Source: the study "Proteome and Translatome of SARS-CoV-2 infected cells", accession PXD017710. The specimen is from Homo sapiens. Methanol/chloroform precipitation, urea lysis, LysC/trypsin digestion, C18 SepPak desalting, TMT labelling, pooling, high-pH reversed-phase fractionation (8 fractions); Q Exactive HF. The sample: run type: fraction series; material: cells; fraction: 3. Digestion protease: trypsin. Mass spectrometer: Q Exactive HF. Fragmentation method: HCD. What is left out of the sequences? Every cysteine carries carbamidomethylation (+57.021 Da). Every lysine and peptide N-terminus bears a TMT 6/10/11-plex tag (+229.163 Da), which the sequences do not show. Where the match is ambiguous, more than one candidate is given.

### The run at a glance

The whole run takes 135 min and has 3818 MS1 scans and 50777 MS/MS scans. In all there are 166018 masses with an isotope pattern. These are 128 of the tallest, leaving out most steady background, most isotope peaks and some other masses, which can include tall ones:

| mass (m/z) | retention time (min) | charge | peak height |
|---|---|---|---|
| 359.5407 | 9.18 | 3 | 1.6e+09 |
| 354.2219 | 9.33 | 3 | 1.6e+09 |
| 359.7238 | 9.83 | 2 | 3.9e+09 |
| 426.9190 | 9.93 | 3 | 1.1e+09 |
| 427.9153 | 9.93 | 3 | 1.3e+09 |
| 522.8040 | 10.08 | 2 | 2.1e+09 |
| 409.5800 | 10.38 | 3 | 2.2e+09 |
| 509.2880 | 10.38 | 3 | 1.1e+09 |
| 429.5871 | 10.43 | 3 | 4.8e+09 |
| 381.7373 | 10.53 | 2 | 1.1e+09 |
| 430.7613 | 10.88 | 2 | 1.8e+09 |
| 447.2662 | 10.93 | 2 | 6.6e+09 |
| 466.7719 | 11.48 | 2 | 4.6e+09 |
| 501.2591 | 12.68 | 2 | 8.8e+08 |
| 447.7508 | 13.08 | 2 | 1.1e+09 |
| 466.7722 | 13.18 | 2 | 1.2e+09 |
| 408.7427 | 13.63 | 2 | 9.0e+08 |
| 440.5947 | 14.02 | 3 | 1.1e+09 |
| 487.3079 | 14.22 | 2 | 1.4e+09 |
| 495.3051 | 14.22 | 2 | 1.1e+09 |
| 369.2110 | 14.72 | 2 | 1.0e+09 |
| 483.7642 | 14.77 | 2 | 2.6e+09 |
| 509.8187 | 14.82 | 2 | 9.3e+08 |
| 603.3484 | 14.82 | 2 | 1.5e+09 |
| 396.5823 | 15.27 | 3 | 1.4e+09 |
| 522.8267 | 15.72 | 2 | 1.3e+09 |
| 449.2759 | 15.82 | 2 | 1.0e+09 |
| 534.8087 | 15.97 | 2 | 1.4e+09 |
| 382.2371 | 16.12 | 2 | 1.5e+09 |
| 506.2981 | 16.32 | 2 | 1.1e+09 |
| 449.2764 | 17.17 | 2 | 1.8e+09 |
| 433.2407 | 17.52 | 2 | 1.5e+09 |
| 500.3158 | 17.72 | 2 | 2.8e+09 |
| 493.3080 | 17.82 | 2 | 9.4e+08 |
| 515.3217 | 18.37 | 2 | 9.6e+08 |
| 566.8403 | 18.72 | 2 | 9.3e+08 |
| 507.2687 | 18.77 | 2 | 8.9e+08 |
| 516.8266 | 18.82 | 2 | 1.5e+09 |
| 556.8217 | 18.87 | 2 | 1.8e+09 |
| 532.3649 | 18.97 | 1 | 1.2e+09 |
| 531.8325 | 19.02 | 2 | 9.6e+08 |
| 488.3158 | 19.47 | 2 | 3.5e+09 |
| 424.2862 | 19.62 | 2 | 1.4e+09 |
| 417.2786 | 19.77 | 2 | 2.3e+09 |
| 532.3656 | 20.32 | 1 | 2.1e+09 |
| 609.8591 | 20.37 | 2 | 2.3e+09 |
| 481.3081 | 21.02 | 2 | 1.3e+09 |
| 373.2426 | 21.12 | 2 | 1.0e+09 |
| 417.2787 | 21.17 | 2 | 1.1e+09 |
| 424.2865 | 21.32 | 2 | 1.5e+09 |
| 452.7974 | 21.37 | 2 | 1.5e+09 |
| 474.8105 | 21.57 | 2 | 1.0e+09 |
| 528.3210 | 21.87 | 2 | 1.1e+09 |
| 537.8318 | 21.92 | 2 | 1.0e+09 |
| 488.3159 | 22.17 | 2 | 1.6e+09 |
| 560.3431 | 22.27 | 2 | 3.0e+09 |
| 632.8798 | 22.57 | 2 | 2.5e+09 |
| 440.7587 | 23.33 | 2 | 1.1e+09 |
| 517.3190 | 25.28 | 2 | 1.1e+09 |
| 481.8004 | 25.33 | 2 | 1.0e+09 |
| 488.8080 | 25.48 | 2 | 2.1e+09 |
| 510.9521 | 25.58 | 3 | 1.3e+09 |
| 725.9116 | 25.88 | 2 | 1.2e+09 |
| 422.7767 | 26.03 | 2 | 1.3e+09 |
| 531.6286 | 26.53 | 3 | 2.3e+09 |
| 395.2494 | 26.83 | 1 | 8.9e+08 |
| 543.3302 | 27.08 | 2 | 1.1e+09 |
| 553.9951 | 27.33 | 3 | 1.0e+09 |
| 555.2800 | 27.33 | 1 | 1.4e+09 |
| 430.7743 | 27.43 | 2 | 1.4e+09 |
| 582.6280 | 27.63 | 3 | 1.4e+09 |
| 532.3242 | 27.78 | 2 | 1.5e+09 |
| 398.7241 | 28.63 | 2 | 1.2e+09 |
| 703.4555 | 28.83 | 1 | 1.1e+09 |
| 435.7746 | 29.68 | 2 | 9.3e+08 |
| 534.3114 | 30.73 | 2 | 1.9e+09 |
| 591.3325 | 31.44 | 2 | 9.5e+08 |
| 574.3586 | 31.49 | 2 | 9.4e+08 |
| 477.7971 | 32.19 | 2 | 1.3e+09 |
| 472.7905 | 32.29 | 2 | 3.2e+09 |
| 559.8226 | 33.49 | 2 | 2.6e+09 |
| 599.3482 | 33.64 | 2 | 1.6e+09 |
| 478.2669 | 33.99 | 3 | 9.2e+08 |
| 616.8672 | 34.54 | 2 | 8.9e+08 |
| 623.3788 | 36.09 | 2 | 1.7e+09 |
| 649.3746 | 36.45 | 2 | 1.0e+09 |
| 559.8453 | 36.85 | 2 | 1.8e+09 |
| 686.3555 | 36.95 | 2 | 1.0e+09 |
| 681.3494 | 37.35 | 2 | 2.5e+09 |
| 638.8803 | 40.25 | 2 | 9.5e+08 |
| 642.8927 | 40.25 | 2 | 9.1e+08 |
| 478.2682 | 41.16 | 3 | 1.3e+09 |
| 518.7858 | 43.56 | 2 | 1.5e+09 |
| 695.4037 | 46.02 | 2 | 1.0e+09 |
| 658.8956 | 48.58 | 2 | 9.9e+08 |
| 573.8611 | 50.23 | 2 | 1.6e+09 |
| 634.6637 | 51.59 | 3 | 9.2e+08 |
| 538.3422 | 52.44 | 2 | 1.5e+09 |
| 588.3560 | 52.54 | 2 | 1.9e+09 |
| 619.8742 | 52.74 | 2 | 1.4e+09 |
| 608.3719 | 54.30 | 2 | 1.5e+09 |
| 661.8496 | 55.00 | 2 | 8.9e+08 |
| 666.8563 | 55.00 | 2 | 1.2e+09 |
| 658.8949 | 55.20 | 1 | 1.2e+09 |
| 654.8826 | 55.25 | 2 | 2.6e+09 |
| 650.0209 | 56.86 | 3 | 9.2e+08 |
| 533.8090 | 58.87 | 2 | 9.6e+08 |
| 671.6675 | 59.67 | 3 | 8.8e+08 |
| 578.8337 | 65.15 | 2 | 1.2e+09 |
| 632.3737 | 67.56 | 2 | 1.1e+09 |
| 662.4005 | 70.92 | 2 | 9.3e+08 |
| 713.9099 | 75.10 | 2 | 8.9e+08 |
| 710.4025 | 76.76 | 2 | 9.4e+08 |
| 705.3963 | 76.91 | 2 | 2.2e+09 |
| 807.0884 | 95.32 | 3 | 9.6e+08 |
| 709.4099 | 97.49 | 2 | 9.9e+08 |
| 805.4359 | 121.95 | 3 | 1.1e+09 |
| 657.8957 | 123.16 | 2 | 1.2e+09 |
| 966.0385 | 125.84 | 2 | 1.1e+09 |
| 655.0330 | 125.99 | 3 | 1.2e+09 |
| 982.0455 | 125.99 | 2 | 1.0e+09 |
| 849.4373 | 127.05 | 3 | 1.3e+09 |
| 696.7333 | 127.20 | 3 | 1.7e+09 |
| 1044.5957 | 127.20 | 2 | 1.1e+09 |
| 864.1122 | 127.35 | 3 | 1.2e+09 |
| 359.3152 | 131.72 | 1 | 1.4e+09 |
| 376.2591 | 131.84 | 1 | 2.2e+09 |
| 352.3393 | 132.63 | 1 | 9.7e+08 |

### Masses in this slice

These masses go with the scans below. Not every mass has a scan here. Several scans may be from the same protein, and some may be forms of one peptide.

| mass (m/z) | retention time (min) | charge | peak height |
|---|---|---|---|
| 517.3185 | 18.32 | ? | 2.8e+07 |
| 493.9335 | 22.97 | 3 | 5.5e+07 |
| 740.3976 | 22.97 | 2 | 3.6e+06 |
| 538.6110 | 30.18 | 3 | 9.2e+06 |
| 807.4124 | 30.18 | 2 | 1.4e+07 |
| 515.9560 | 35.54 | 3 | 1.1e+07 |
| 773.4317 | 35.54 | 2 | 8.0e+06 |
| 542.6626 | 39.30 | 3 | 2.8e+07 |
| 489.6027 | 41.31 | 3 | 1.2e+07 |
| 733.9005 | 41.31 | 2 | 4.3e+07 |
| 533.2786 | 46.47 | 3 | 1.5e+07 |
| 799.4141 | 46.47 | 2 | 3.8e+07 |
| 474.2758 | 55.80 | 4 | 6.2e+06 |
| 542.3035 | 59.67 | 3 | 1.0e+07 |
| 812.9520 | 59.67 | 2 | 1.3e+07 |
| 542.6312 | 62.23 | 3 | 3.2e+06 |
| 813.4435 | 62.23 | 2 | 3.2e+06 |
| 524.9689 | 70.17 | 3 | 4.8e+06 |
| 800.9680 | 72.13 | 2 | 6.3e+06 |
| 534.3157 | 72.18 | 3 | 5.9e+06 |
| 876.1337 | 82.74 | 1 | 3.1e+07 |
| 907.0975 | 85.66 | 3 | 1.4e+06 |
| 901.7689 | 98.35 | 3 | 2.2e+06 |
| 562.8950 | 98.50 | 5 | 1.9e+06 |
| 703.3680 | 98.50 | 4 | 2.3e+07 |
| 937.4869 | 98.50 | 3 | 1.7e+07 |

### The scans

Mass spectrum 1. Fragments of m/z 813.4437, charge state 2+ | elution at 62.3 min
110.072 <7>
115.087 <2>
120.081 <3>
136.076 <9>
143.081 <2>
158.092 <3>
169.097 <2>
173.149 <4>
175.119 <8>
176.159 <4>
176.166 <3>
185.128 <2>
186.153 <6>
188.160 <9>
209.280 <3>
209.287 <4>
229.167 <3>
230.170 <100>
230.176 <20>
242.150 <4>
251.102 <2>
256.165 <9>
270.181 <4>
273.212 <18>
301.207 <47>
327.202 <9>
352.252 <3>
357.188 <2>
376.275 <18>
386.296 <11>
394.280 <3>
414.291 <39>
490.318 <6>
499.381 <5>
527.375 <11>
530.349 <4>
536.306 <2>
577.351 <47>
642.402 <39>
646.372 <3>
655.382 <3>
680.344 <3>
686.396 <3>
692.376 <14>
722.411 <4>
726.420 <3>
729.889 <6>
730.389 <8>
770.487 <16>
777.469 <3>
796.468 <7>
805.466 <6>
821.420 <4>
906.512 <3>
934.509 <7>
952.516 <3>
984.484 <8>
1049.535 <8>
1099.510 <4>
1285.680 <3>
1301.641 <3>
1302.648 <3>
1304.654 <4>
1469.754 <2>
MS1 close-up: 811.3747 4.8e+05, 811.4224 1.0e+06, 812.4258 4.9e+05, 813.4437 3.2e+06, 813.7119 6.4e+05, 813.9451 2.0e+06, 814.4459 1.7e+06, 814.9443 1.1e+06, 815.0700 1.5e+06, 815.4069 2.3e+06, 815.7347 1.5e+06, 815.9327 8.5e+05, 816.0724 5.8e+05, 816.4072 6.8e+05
Top candidate: ALIDYEN(+0.98)SNK (0.99)
Source protein: Sorting nexin-5 (SNX5, Q9Y5X3)
Peaks accounted for: intact tag (230.170), b_1 (301.207), y_3 (577.351), b_2 (414.291), b_4 (642.402), a_1 (273.212), y_1 (376.275), y_4 (692.376), b_3 (527.375), a_2 (386.296), imm Y (136.076), b_7 (1049.535), y_6 (984.484), b_6 (934.509), y_2 (490.318), b_5 (805.466), a_3 (499.381), y_7 (1099.510), y_5 (821.420), a_5 (777.469), a_6 (906.512)

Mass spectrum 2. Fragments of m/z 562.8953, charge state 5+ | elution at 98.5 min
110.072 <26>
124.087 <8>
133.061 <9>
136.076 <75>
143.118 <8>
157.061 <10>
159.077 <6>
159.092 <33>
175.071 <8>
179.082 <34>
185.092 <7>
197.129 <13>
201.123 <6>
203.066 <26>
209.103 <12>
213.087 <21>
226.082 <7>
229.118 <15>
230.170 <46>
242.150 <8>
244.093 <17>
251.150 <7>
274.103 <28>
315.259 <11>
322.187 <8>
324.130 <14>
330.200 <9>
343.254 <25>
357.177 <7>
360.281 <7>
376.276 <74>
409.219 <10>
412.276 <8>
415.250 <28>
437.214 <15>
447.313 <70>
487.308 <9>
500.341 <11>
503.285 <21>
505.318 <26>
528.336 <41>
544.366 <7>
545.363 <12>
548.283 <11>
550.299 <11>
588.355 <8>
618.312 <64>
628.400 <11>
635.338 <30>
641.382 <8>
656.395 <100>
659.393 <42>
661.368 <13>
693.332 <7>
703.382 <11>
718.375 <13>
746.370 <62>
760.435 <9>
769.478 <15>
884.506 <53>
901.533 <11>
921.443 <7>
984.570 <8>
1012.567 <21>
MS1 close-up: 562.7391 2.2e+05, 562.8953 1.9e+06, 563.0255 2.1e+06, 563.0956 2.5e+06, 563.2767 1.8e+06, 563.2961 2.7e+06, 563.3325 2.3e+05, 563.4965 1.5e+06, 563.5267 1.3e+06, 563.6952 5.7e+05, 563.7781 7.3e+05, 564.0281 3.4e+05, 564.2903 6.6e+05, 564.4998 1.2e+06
Top candidate: ICDQISDAVLDAHLQQDPDAK (0.90)
Source protein: S-adenosylmethionine synthase isoform type-2 (MAT2A, P31153)
Peaks accounted for: y_1 (376.276), y_2 (447.313), b_3 (618.312), b_4 (746.370), intact tag (230.170), y_4 (659.393), SDA internal (274.103), imm H (110.072), b_1 (343.254), b_2 (503.285), LDAH internal (437.214), DAH internal (324.130), a_4 (718.375), a_1 (315.259), y_4^2+ (330.200), y_4-H2O (641.382), AHL internal (322.187), DQI internal (357.177)

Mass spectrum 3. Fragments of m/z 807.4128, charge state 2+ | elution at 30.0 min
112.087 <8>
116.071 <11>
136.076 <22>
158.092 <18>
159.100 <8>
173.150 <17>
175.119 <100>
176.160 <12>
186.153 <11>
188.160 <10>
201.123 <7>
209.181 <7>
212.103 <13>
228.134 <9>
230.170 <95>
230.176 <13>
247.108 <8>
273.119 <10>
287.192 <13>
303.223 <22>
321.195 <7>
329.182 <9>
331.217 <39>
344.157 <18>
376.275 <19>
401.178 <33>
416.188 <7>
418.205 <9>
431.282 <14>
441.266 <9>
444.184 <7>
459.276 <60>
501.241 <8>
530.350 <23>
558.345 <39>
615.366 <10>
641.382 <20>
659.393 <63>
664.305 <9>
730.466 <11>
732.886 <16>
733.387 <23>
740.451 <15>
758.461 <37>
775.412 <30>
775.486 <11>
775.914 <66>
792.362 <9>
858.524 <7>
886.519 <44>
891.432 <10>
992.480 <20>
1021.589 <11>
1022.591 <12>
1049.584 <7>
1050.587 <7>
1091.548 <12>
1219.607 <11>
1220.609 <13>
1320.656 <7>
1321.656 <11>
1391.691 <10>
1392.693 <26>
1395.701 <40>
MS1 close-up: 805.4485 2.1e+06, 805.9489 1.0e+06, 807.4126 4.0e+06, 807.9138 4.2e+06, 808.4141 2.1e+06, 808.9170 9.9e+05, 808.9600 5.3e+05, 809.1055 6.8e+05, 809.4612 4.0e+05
Top candidate: TQVTVQYM(+15.99)QDR (0.99)
Source protein: S-adenosylmethionine synthase isoform type-2 (MAT2A, P31153)
Peaks accounted for: y_1 (175.119), intact tag (230.170), b_4 (659.393), b_2 (459.276), b_6 (886.519), b_3 (558.345), b_1 (331.217), b_5 (758.461), y_3-NH3 (401.178), precursor-CH4SO^2+ (775.412), a_3 (530.350), imm Y (136.076), a_1 (303.223), y_8-CH4SO (992.480), b_4-H2O (641.382), y_1-NH3 (158.092), b_5-H2O (740.451), a_2 (431.282), y_10-CH4SO isotope (1220.609), y_9-CH4SO (1091.548), a_7 isotope (1022.591), a_7 (1021.589), y_10-CH4SO (1219.607), a_5 (730.466), y_2-NH3 (273.119), y_7-CH4SO (891.432), y_5-CH4SO (664.305), QVT internal (329.182), QV internal (228.134), y_3 (418.205), b_2-H2O (441.266), y_6-CH4SO (792.362), imm R-NH3 (112.087), y_4-CH4SO (501.241), a_6 (858.524), b_7 isotope (1050.587), VT internal (201.123), b_7 (1049.584)

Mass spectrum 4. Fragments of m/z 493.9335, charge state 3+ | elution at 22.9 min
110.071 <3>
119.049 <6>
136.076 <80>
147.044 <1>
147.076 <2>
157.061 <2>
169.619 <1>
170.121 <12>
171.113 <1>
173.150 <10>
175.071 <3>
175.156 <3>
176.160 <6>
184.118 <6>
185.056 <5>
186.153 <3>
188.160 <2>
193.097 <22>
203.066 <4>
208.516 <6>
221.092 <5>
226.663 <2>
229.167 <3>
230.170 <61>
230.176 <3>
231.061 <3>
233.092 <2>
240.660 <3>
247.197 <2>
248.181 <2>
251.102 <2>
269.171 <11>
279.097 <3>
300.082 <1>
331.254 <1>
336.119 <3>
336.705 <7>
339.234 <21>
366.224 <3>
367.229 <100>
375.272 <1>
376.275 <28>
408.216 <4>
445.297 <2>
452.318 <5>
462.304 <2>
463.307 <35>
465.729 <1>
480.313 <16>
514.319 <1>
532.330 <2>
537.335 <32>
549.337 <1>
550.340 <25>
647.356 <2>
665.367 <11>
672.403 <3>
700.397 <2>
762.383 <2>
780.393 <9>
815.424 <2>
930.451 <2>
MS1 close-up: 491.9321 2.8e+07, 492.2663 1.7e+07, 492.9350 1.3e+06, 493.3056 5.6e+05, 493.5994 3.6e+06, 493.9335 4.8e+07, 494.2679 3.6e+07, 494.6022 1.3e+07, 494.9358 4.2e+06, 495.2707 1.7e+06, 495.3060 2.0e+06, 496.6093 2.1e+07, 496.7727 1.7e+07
Top candidate: HIGYDDSSK (0.99)
Source protein: S-adenosylmethionine synthase isoform type-2 (MAT2A, P31153)
Peaks accounted for: b_1 (367.229), imm Y (136.076), intact tag (230.170), y_2 (463.307), b_3 (537.335), y_1 (376.275), y_3 (550.340), GY-CO internal (193.097), a_1 (339.234), b_2 (480.313), b_3^2+ (269.171), y_4 (665.367), y_5 (780.393), b_1^2+ (184.118), GY internal (221.092), DS-H2O internal (185.056), a_2 (452.318), DS internal (203.066), b_5^2+ (408.216), a_4 (672.403), SS internal (175.071), DD internal (231.061), GYD internal (336.119), imm H (110.071), YD internal (279.097), b_2^2+ (240.660), y_5-H2O (762.383), b_5 (815.424), b_4 (700.397), y_2-H2O (445.297), y_3-H2O (532.330), SS-H2O internal (157.061), b_2-H2O (462.304), YD-CO internal (251.102), y_4-H2O (647.356), b_6 (930.451), SS-CO internal (147.076), IG internal (171.113), b_6^2+ (465.729)

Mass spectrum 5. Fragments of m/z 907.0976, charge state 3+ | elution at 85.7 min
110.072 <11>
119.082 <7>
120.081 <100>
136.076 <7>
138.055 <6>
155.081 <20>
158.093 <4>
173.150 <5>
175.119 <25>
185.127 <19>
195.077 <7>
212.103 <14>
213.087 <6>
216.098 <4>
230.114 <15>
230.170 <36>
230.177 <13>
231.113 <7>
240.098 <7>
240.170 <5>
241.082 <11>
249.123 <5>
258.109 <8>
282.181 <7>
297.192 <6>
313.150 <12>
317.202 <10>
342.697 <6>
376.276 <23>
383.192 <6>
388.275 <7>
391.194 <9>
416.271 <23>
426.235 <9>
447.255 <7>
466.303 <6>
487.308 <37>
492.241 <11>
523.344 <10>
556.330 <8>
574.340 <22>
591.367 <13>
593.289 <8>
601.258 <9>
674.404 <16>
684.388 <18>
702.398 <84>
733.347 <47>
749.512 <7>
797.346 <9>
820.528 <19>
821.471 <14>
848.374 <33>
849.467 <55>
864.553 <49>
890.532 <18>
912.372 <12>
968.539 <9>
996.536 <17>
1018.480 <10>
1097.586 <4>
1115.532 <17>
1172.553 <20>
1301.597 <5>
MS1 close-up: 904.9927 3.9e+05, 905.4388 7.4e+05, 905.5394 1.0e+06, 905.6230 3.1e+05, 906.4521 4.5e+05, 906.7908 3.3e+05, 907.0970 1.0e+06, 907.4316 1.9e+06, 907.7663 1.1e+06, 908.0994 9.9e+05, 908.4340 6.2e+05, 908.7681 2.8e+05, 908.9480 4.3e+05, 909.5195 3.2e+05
Top candidate: SVASQFFTQEEGPGIDGM(+15.99)TTSER (0.99)
Source protein: Symplekin (SYMPK, Q92797)
Peaks accounted for: imm F (120.081), b_5 (702.398), b_6 (849.467), y_7-CH4SO (733.347), b_3 (487.308), intact tag (230.170), y_8-CH4SO (848.374), y_1 (175.119), b_2 (416.271), b_4 (574.340), y_12-CH4SO (1172.553), GP internal (155.081), b_5-H2O (684.388), y_11-CH4SO (1115.532), b_7 (996.536), a_5 (674.404), TQ internal (230.114), a_6 (821.471), GPG internal (212.103), y_8 (912.372), y_4 (492.241), b_1 (317.202), y_10-CH4SO (1018.480), y_3 (391.194), a_7 (968.539), y_7 (797.346), b_4-H2O (556.330), y_5 (593.289), QE internal (258.109), QE-H2O internal (240.098), FT-H2O internal (231.113), a_2 (388.275), PGID internal (383.192), y_13-CH4SO (1301.597), FT internal (249.123), b_8 (1097.586), SQ internal (216.098), y_1-NH3 (158.093)

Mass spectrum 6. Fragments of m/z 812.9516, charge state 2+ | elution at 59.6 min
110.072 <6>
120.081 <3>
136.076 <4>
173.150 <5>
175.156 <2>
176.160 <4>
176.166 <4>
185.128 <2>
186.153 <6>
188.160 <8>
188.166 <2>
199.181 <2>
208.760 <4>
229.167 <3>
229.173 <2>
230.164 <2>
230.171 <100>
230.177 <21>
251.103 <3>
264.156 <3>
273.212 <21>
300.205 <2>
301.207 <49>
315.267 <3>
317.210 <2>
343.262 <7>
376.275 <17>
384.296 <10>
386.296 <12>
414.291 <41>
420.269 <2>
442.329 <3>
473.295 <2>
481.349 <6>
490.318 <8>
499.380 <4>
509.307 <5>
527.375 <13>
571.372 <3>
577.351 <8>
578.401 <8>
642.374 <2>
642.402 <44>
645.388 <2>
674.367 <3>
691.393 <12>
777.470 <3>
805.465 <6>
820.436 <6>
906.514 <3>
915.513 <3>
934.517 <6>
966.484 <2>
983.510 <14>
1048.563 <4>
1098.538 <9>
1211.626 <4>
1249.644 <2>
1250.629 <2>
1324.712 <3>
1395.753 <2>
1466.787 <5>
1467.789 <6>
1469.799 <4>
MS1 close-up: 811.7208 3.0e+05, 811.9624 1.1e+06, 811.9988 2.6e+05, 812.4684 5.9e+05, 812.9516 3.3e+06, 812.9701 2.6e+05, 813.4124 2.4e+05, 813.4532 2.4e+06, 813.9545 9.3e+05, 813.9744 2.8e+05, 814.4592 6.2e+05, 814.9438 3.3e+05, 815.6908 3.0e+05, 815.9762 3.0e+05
Against scan 1, the neutral mass is about 0.98 Da lighter. The peaks in common include that scan's b_1, b_2, b_3, b_4, b_5, y_1, y_2 and y_3. Moved by the same mass: scan 1's y_4 to 691.393, y_5 to 820.436.
Top candidate: ALIDYENSNK (0.99)
Source protein: Sorting nexin-5 (SNX5, Q9Y5X3)
Peaks accounted for: intact tag (230.171), b_1 (301.207), b_4 (642.402), b_2 (414.291), a_1 (273.212), y_1 (376.275), b_3 (527.375), y_4 (691.393), a_2 (386.296), y_3 (577.351), y_2 (490.318), y_5 (820.436), b_5 (805.465), imm Y (136.076), a_3 (499.380), a_5 (777.470), y_4-NH3 (674.367), y_2-NH3 (473.295)

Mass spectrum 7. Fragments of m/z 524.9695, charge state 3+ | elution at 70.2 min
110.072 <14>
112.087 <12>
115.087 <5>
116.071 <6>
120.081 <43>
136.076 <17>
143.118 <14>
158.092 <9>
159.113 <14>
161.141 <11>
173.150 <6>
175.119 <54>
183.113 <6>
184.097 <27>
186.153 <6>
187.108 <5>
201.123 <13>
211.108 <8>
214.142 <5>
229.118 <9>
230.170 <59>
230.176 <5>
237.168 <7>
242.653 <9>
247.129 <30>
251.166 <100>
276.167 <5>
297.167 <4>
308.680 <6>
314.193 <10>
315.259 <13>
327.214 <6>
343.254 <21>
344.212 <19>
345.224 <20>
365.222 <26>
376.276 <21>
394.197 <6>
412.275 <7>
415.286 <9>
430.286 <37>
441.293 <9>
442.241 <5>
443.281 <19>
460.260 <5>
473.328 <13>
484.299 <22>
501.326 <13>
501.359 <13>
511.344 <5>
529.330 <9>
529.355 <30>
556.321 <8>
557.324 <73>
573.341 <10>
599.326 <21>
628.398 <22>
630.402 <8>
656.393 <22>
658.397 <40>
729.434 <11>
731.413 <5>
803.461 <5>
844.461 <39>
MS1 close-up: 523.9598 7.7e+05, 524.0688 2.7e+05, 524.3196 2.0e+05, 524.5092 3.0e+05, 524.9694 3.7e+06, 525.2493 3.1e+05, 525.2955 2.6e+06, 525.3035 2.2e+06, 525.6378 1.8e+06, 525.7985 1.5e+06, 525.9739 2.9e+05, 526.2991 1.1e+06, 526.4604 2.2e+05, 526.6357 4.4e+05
Top candidate: unidentified

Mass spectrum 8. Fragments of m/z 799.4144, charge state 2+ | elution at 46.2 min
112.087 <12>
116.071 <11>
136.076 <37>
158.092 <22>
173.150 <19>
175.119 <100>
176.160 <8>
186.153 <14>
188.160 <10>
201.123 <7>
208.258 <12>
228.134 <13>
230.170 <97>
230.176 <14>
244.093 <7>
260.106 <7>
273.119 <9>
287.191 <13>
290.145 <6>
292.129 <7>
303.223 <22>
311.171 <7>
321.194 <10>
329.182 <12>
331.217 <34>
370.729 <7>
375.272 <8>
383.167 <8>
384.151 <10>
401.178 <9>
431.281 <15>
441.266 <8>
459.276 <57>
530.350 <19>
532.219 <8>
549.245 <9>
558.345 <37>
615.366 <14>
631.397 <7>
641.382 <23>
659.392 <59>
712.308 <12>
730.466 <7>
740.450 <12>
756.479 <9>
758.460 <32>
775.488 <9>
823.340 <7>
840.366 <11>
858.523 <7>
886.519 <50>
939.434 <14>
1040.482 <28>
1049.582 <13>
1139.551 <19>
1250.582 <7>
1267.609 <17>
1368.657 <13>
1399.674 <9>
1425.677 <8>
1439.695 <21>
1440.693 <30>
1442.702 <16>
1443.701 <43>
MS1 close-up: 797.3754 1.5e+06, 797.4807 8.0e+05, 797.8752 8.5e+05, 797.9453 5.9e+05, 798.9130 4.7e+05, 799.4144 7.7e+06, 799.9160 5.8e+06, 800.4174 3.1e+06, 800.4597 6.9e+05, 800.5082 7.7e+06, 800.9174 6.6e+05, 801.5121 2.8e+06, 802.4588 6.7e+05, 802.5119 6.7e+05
Compared with scan 3, this peptide measures about 16.00 Da lighter. Recurring here: scan 3's b_1, b_2, b_3, b_4, b_5, b_6, b_7 and y_1.
Top candidate: TQVTVQYMQDR (0.99)
Source protein: S-adenosylmethionine synthase isoform type-2 (MAT2A, P31153)
Peaks accounted for: y_1 (175.119), intact tag (230.170), b_4 (659.392), b_2 (459.276), b_6 (886.519), b_3 (558.345), imm Y (136.076), b_1 (331.217), b_5 (758.460), y_8 (1040.482), b_4-H2O (641.382), y_1-NH3 (158.092), a_1 (303.223), y_9 (1139.551), a_3 (530.350), y_10 (1267.609), a_2 (431.281), y_7 (939.434), QV internal (228.134), b_7 (1049.582), QVT internal (329.182), y_5 (712.308), imm R-NH3 (112.087), b_5-H2O (740.450), y_6 (840.366), y_3-NH3 (401.178), y_2-NH3 (273.119), y_4 (549.245), y_4-NH3 (532.219), b_2-H2O (441.266), a_5 (730.466), VT internal (201.123), QVT-H2O internal (311.171), a_6 (858.523), y_6-NH3 (823.340), QY internal (292.129), a_4 (631.397), y_10-NH3 (1250.582), MQ internal (260.106), QD internal (244.093), y_2 (290.145)

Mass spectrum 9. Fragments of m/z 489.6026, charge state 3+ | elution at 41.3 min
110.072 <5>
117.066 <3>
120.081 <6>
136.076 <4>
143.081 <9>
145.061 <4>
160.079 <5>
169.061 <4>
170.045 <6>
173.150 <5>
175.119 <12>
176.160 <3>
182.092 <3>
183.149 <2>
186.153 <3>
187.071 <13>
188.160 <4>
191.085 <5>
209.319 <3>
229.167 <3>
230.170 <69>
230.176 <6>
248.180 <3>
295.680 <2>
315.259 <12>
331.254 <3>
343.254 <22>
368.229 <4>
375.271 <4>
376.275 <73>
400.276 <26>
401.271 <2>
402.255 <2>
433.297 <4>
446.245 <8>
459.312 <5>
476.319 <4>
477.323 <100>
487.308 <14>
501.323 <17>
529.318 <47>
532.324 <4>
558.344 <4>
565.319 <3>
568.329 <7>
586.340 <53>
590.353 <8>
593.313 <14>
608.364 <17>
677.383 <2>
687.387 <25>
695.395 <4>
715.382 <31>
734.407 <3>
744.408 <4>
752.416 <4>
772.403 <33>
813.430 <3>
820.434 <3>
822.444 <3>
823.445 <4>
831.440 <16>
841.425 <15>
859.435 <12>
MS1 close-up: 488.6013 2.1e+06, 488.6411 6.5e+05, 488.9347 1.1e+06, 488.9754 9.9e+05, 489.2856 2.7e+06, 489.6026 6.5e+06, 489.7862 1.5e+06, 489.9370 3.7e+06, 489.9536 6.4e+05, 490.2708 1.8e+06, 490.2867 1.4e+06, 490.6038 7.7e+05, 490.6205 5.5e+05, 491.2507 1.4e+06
Top candidate: LGEGEGSMTK (0.99)
Source protein: Sorting nexin-5 (SNX5, Q9Y5X3) (or a close relative)
Peaks accounted for: y_2 (477.323), y_1 (376.275), intact tag (230.170), b_4 (586.340), b_3 (529.318), b_6 (772.403), b_5 (715.382), b_2 (400.276), a_5 (687.387), b_1 (343.254), y_3 (608.364), a_3 (501.323), a_7 (831.440), b_7-H2O (841.425), GE internal (187.071), b_7 (859.435), a_1 (315.259), y_3-H2O (590.353), b_4-H2O (568.329), y_2-H2O (459.312), GE-H2O internal (169.061), GS internal (145.061), y_4 (695.395), a_4 (558.344), y_5 (752.416), a_6 (744.408), GS-CO internal (117.066), y_5-H2O (734.407), y_4-H2O (677.383), y_3-H2O^2+ (295.680)

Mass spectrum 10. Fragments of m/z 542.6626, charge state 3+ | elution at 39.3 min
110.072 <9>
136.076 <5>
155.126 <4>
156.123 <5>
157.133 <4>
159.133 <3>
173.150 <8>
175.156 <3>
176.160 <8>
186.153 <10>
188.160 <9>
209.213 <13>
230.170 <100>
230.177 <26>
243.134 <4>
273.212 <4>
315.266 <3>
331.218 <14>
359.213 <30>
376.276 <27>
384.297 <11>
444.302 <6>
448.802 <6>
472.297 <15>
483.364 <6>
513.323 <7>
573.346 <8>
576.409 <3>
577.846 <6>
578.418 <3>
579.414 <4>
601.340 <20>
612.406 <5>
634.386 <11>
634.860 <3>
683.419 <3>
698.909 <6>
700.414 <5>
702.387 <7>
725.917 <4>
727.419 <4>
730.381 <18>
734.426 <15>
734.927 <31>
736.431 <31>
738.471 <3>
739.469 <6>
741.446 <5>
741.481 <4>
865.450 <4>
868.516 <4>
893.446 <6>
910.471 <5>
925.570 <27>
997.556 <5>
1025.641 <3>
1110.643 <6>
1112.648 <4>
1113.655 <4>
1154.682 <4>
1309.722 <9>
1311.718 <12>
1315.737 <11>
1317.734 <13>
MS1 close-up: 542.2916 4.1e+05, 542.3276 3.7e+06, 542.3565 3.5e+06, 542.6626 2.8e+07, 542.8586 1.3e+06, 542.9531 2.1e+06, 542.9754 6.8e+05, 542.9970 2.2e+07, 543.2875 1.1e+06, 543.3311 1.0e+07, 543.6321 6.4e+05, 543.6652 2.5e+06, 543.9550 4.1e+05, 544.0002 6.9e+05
Top candidate: EIEEYKK (0.70); ELEEYKK (0.25)
Source protein: Small ribosomal subunit protein mS35 (MRPS35, P82673) (or a close relative)
Peaks accounted for (first sequence): intact tag (230.170), b_1 (359.213), y_1 (376.276), b_3 (601.340), b_4 (730.381), b_2 (472.297), a_1 (331.218), y_6^2+ (634.386), a_3 (573.346), y_4^2+ (513.323), a_4 (702.387), y_3^2+ (448.802), b_5 (893.446), a_2 (444.302), y_5^2+ (577.846), imm Y (136.076), y_5 (1154.682), a_5 (865.450), y_4 (1025.641)

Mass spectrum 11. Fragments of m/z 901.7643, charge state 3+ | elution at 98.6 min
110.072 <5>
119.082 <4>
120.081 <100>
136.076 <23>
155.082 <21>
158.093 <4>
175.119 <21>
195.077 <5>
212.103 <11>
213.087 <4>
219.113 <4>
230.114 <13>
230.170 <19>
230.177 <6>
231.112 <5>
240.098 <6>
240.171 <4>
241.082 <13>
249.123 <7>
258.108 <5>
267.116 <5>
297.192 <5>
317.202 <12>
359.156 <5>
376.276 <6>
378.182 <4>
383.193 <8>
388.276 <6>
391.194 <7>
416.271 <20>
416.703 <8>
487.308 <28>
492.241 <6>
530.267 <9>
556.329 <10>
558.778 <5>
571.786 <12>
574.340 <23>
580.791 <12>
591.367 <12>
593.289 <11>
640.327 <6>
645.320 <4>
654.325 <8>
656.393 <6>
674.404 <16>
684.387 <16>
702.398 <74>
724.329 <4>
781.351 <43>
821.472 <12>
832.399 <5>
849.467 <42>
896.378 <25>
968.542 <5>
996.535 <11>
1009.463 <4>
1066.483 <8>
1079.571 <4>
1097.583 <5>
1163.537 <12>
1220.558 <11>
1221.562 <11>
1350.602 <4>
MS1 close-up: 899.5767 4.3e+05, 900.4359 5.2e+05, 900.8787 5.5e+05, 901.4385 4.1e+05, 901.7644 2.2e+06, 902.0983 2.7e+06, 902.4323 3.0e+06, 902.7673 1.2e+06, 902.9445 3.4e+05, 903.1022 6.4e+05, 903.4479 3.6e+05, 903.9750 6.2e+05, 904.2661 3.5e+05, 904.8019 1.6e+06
Compared with scan 5, this peptide measures about 16.00 Da lighter. The peaks in common include that scan's b_5, b_6, b_7, b_8, y_1, y_3, y_4 and y_5. Moved by the same mass: that scan's y_7 to 781.351, y_8 to 896.378.
Top candidate: SVASQFFTQEEGPGIDGMTTSER (0.99)
Source protein: Symplekin (SYMPK, Q92797)
Peaks accounted for: imm F (120.081), b_5 (702.398), y_7 (781.351), b_6 (849.467), b_3 (487.308), y_8 (896.378), b_4 (574.340), GP internal (155.082), y_1 (175.119), b_2 (416.271), intact tag (230.170), b_5-H2O (684.387), a_5 (674.404), TQ internal (230.114), a_6 (821.472), y_11 (1163.537), b_1 (317.202), y_12 isotope (1221.562), b_7 (996.535), y_12 (1220.558), GPG internal (212.103), y_5 (593.289), b_4-H2O (556.329), PGID internal (383.193), y_10 (1066.483), y_3 (391.194), FT internal (249.123), a_2 (388.276), y_4 (492.241), QE-H2O internal (240.098), QE internal (258.108), b_8 (1097.583), FT-H2O internal (231.112), TQE internal (359.156), a_7 (968.542), y_9 (1009.463), y_1-NH3 (158.093), b_8-H2O (1079.571), y_6 (724.329)

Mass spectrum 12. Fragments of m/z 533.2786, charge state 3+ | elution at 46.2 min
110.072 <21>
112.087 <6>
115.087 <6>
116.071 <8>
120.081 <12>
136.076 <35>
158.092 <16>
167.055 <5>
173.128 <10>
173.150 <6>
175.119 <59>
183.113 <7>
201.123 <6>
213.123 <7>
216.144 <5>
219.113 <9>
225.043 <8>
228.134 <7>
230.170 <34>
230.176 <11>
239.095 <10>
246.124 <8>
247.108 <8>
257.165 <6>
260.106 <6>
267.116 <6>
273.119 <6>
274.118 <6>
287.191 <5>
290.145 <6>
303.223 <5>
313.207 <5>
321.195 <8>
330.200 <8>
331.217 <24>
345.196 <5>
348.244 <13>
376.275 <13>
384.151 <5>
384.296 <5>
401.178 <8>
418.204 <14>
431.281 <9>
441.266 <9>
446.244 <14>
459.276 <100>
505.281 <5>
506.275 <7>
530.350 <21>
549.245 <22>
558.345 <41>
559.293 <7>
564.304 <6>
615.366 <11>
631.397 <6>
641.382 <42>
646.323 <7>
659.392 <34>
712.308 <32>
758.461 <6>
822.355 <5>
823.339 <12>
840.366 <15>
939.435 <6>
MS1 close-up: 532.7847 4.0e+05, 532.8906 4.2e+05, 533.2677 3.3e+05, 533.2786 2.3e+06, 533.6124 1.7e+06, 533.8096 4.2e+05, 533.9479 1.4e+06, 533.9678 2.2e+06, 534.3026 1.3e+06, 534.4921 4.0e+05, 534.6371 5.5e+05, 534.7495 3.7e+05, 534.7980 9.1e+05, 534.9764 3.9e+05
The same neutral mass as scan 8, in a different charge state and at about the same time. Shared peaks include that scan's b_4, b_5, y_1, y_2, y_4, y_5, y_6 and y_7.
Top candidate: TQVTVQYMQDR (0.99)
Source protein: S-adenosylmethionine synthase isoform type-2 (MAT2A, P31153)
Peaks accounted for: b_2 (459.276), y_1 (175.119), b_4-H2O (641.382), b_3 (558.345), imm Y (136.076), b_4 (659.392), intact tag (230.170), y_5 (712.308), b_1 (331.217), y_4 (549.245), a_3 (530.350), y_1-NH3 (158.092), y_6 (840.366), y_3 (418.204), y_6-NH3 (823.339), VT-CO internal (173.128), a_2 (431.281), b_2-H2O (441.266), y_3-NH3 (401.178), QV internal (228.134), VT-H2O internal (183.113), b_5 (758.461), y_7 (939.435), a_4 (631.397), y_2-NH3 (273.119), VT internal (201.123), MQ internal (260.106), y_2 (290.145), imm R-NH3 (112.087), a_1 (303.223), y_6-H2O (822.355)

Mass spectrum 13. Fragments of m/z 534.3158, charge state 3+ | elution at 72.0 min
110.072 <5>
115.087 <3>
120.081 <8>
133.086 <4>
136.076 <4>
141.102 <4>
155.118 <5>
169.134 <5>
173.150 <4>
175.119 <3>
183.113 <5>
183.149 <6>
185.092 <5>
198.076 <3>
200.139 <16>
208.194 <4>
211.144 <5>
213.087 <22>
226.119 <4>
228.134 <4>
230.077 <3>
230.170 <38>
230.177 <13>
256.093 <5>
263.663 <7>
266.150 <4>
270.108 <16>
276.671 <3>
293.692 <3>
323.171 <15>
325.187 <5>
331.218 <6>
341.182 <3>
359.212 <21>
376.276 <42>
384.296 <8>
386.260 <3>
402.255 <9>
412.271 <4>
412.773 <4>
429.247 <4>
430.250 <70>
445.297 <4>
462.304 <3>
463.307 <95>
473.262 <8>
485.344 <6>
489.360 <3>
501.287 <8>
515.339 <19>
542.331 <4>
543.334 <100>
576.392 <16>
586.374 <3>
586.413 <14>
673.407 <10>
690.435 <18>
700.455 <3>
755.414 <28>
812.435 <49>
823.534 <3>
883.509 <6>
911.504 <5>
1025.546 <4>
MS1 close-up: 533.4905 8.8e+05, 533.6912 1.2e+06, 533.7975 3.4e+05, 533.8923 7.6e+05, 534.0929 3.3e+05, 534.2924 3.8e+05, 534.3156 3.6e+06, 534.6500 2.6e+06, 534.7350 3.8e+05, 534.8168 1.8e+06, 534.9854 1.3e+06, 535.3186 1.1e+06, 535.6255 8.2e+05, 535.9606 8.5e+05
Top candidate: EALPDGVNISK (0.99)
Source protein: DNA polymerase epsilon subunit 3 (POLE3, Q9NRF9)
Peaks accounted for: b_3 (543.334), y_2 (463.307), b_2 (430.250), b_6 (812.435), y_1 (376.276), intact tag (230.170), b_5 (755.414), PD internal (213.087), b_1 (359.212), a_3 (515.339), y_4 (690.435), NI-CO internal (200.139), y_3 (576.392), PDG internal (270.108), y_4-NH3 (673.407), a_2 (402.255), a_1 (331.218), LP-CO internal (183.149), a_7 (883.509), b_7 (911.504), PD-CO internal (185.092), LP internal (211.144), b_8 (1025.546), y_2-H2O (445.297), NI internal (228.134)

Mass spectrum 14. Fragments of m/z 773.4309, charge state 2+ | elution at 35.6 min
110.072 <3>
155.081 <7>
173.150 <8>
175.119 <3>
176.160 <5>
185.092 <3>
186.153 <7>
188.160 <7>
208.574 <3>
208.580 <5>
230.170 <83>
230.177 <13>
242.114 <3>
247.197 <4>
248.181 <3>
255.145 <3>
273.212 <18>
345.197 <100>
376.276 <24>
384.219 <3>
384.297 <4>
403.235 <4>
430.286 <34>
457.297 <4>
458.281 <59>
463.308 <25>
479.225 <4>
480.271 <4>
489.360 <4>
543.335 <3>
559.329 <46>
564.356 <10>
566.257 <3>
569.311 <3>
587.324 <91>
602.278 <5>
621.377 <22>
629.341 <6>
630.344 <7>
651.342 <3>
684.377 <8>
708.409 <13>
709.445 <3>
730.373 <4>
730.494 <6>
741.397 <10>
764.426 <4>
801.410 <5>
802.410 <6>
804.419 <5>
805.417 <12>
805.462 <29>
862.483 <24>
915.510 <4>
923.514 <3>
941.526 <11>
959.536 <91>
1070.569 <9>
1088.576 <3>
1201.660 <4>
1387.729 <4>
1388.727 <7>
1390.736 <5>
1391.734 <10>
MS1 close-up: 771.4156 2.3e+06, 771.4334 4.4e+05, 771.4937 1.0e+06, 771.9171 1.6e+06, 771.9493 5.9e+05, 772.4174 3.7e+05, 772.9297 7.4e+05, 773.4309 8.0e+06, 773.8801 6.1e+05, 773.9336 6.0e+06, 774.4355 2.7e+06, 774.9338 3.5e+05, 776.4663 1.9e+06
Top candidate: DLEPGPSGTSK (0.99)
Source protein: Symplekin (SYMPK, Q92797)
Peaks accounted for: b_1 (345.197), y_8 (959.536), b_3 (587.324), intact tag (230.170), b_2 (458.281), a_3 (559.329), a_2 (430.286), y_6 (805.462), y_2 (463.308), y_1 (376.276), y_7 (862.483), y_4 (621.377), y_5 (708.409), y_8-H2O (941.526), b_5 (741.397), y_3 (564.356), y_9-H2O (1070.569), b_4 (684.377), PG internal (155.081), y_8^2+ (480.271), y_10 (1201.660), y_6^2+ (403.235), precursor-H2O^2+ (764.426), y_9 (1088.576), GPS internal (242.114), b_3-H2O (569.311), PS internal (185.092)

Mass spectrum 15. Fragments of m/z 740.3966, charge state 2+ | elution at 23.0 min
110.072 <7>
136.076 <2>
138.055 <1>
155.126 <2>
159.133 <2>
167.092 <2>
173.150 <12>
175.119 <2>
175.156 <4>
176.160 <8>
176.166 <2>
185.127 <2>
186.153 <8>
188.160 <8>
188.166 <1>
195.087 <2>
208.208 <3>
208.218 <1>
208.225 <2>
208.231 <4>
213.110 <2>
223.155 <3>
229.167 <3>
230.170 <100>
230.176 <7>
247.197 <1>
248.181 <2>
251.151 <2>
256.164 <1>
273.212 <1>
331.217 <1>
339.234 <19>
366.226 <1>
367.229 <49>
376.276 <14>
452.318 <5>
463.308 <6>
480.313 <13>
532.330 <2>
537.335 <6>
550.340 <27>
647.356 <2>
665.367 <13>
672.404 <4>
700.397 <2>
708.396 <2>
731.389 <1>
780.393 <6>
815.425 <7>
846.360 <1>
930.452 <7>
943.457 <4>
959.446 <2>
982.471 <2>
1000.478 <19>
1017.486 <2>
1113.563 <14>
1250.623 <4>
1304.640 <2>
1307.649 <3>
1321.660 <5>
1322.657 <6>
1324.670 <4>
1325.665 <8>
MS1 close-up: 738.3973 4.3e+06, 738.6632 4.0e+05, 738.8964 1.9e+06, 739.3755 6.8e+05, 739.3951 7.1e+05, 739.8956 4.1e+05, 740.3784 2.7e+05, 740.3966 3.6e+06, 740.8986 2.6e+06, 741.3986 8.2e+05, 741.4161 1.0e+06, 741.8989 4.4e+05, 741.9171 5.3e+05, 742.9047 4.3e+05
Same neutral mass as scan 4, in a different charge state and at about the same time. Recurring here: that scan's b_4, b_5, b_6, y_1, y_2, y_3, y_4 and y_5.
Top candidate: HIGYDDSSK (0.99)
Source protein: S-adenosylmethionine synthase isoform type-2 (MAT2A, P31153)
Peaks accounted for: intact tag (230.170), b_1 (367.229), y_3 (550.340), a_1 (339.234), y_7 (1000.478), y_8 (1113.563), y_1 (376.276), b_2 (480.313), y_4 (665.367), b_6 (930.452), b_5 (815.425), imm H (110.072), y_2 (463.308), b_3 (537.335), y_5 (780.393), a_2 (452.318), y_6 (943.457), a_4 (672.404), b_4 (700.397), y_4-H2O (647.356), imm Y (136.076), y_7-H2O (982.471), b_7 (1017.486), y_3-H2O (532.330), precursor-H2O^2+ (731.389)

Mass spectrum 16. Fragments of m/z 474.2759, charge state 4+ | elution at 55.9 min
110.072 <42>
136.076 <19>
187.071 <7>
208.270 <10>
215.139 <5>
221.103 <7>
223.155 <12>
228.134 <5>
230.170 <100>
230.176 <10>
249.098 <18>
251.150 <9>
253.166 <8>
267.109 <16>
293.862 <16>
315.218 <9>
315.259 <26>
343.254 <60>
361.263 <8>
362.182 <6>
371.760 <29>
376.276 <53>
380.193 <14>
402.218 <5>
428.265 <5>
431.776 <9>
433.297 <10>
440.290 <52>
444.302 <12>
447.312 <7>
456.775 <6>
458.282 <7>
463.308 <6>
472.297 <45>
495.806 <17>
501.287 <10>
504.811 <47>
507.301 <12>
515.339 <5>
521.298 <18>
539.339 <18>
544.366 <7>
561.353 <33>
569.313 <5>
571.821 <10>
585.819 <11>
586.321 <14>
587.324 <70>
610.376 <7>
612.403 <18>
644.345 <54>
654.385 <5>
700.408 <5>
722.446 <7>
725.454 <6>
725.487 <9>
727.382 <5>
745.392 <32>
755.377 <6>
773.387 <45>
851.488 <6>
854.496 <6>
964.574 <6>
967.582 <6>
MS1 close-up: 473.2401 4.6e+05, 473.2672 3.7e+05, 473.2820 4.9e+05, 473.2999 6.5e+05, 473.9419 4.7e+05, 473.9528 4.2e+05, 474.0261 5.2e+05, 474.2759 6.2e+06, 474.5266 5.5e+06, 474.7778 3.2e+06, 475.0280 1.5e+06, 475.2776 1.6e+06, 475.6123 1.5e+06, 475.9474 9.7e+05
Top candidate: LEN(+0.98)GELEHIRPK (0.99)
Source protein: Platelet-activating factor acetylhydrolase IB subunit alpha1 (PAFAH1B3, Q15102)
Peaks accounted for: intact tag (230.170), b_3 (587.324), b_1 (343.254), b_4 (644.345), y_1 (376.276), y_5^2+ (440.290), y_6^2+ (504.811), b_2 (472.297), b_5 (773.387), imm H (110.072), y_7^2+ (561.353), a_5 (745.392), y_4^2+ (371.760), a_1 (315.259), EH-H2O internal (249.098), y_3-NH3 (612.403), y_6-H2O^2+ (495.806), EH internal (267.109), y_5^3+ (293.862), LEH internal (380.193), a_2 (444.302), HI-CO internal (223.155), y_3^2+ (315.218), HI internal (251.150), y_4-NH3 (725.487), y_5-NH3^2+ (431.776), GE internal (187.071), b_5-H2O (755.377), LEH-H2O internal (362.182), b_3-H2O (569.313), y_9^2+ (654.385)

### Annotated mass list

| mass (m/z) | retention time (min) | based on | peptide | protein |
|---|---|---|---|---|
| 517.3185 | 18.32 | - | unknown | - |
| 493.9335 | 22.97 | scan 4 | HIGYDDSSK | MAT2A |
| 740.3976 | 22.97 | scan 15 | HIGYDDSSK | MAT2A |
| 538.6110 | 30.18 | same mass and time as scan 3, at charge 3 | TQVTVQYM(+15.99)QDR | MAT2A |
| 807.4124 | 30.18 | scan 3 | TQVTVQYM(+15.99)QDR | MAT2A |
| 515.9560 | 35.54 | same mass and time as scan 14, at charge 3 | DLEPGPSGTSK | SYMPK |
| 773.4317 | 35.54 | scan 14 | DLEPGPSGTSK | SYMPK |
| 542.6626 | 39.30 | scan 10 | EIEEYKK (I or L uncertain) | MRPS35 (or a close relative) |
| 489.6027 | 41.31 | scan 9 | LGEGEGSMTK | SNX5 (or a close relative) |
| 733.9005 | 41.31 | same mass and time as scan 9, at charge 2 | LGEGEGSMTK | SNX5 (or a close relative) |
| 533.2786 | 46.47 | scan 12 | TQVTVQYMQDR | MAT2A |
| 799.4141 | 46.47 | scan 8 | TQVTVQYMQDR | MAT2A |
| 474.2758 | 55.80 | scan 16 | LEN(+0.98)GELEHIRPK | PAFAH1B3 |
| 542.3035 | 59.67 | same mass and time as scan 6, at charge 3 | ALIDYENSNK | SNX5 |
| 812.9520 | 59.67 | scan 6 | ALIDYENSNK | SNX5 |
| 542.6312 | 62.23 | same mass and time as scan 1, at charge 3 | ALIDYEN(+0.98)SNK | SNX5 |
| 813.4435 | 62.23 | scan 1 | ALIDYEN(+0.98)SNK | SNX5 |
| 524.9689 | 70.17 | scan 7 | unknown | - |
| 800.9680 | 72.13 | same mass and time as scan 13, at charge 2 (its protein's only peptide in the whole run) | EALPDGVNISK | POLE3 (rests on one peptide) |
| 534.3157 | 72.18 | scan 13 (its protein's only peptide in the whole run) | EALPDGVNISK | POLE3 (rests on one peptide) |
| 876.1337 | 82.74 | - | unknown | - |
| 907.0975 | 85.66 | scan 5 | SVASQFFTQEEGPGIDGM(+15.99)TTSER | SYMPK |
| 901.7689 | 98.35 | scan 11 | SVASQFFTQEEGPGIDGMTTSER | SYMPK |
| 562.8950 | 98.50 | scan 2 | ICDQISDAVLDAHLQQDPDAK | MAT2A |
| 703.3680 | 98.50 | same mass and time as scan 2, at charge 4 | ICDQISDAVLDAHLQQDPDAK | MAT2A |
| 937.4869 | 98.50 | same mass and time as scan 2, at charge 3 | ICDQISDAVLDAHLQQDPDAK | MAT2A |

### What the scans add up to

- Scans 1, 6 and 9: 2 peptides of Sorting nexin-5 (SNX5, Q9Y5X3). These scans cover residues 109-118 and 315-324 of its 404 residues. 1 of the peptides could also come from a close relative.
- Scans 2, 3, 4, 8, 12 and 15: 3 peptides of S-adenosylmethionine synthase isoform type-2 (MAT2A, P31153). These scans cover residues 33-53, 89-97 and 182-192 of its 395 residues.
- Scans 5, 11 and 14: 2 peptides of Symplekin (SYMPK, Q92797). These scans cover residues 13-35 and 374-384 of its 1274 residues.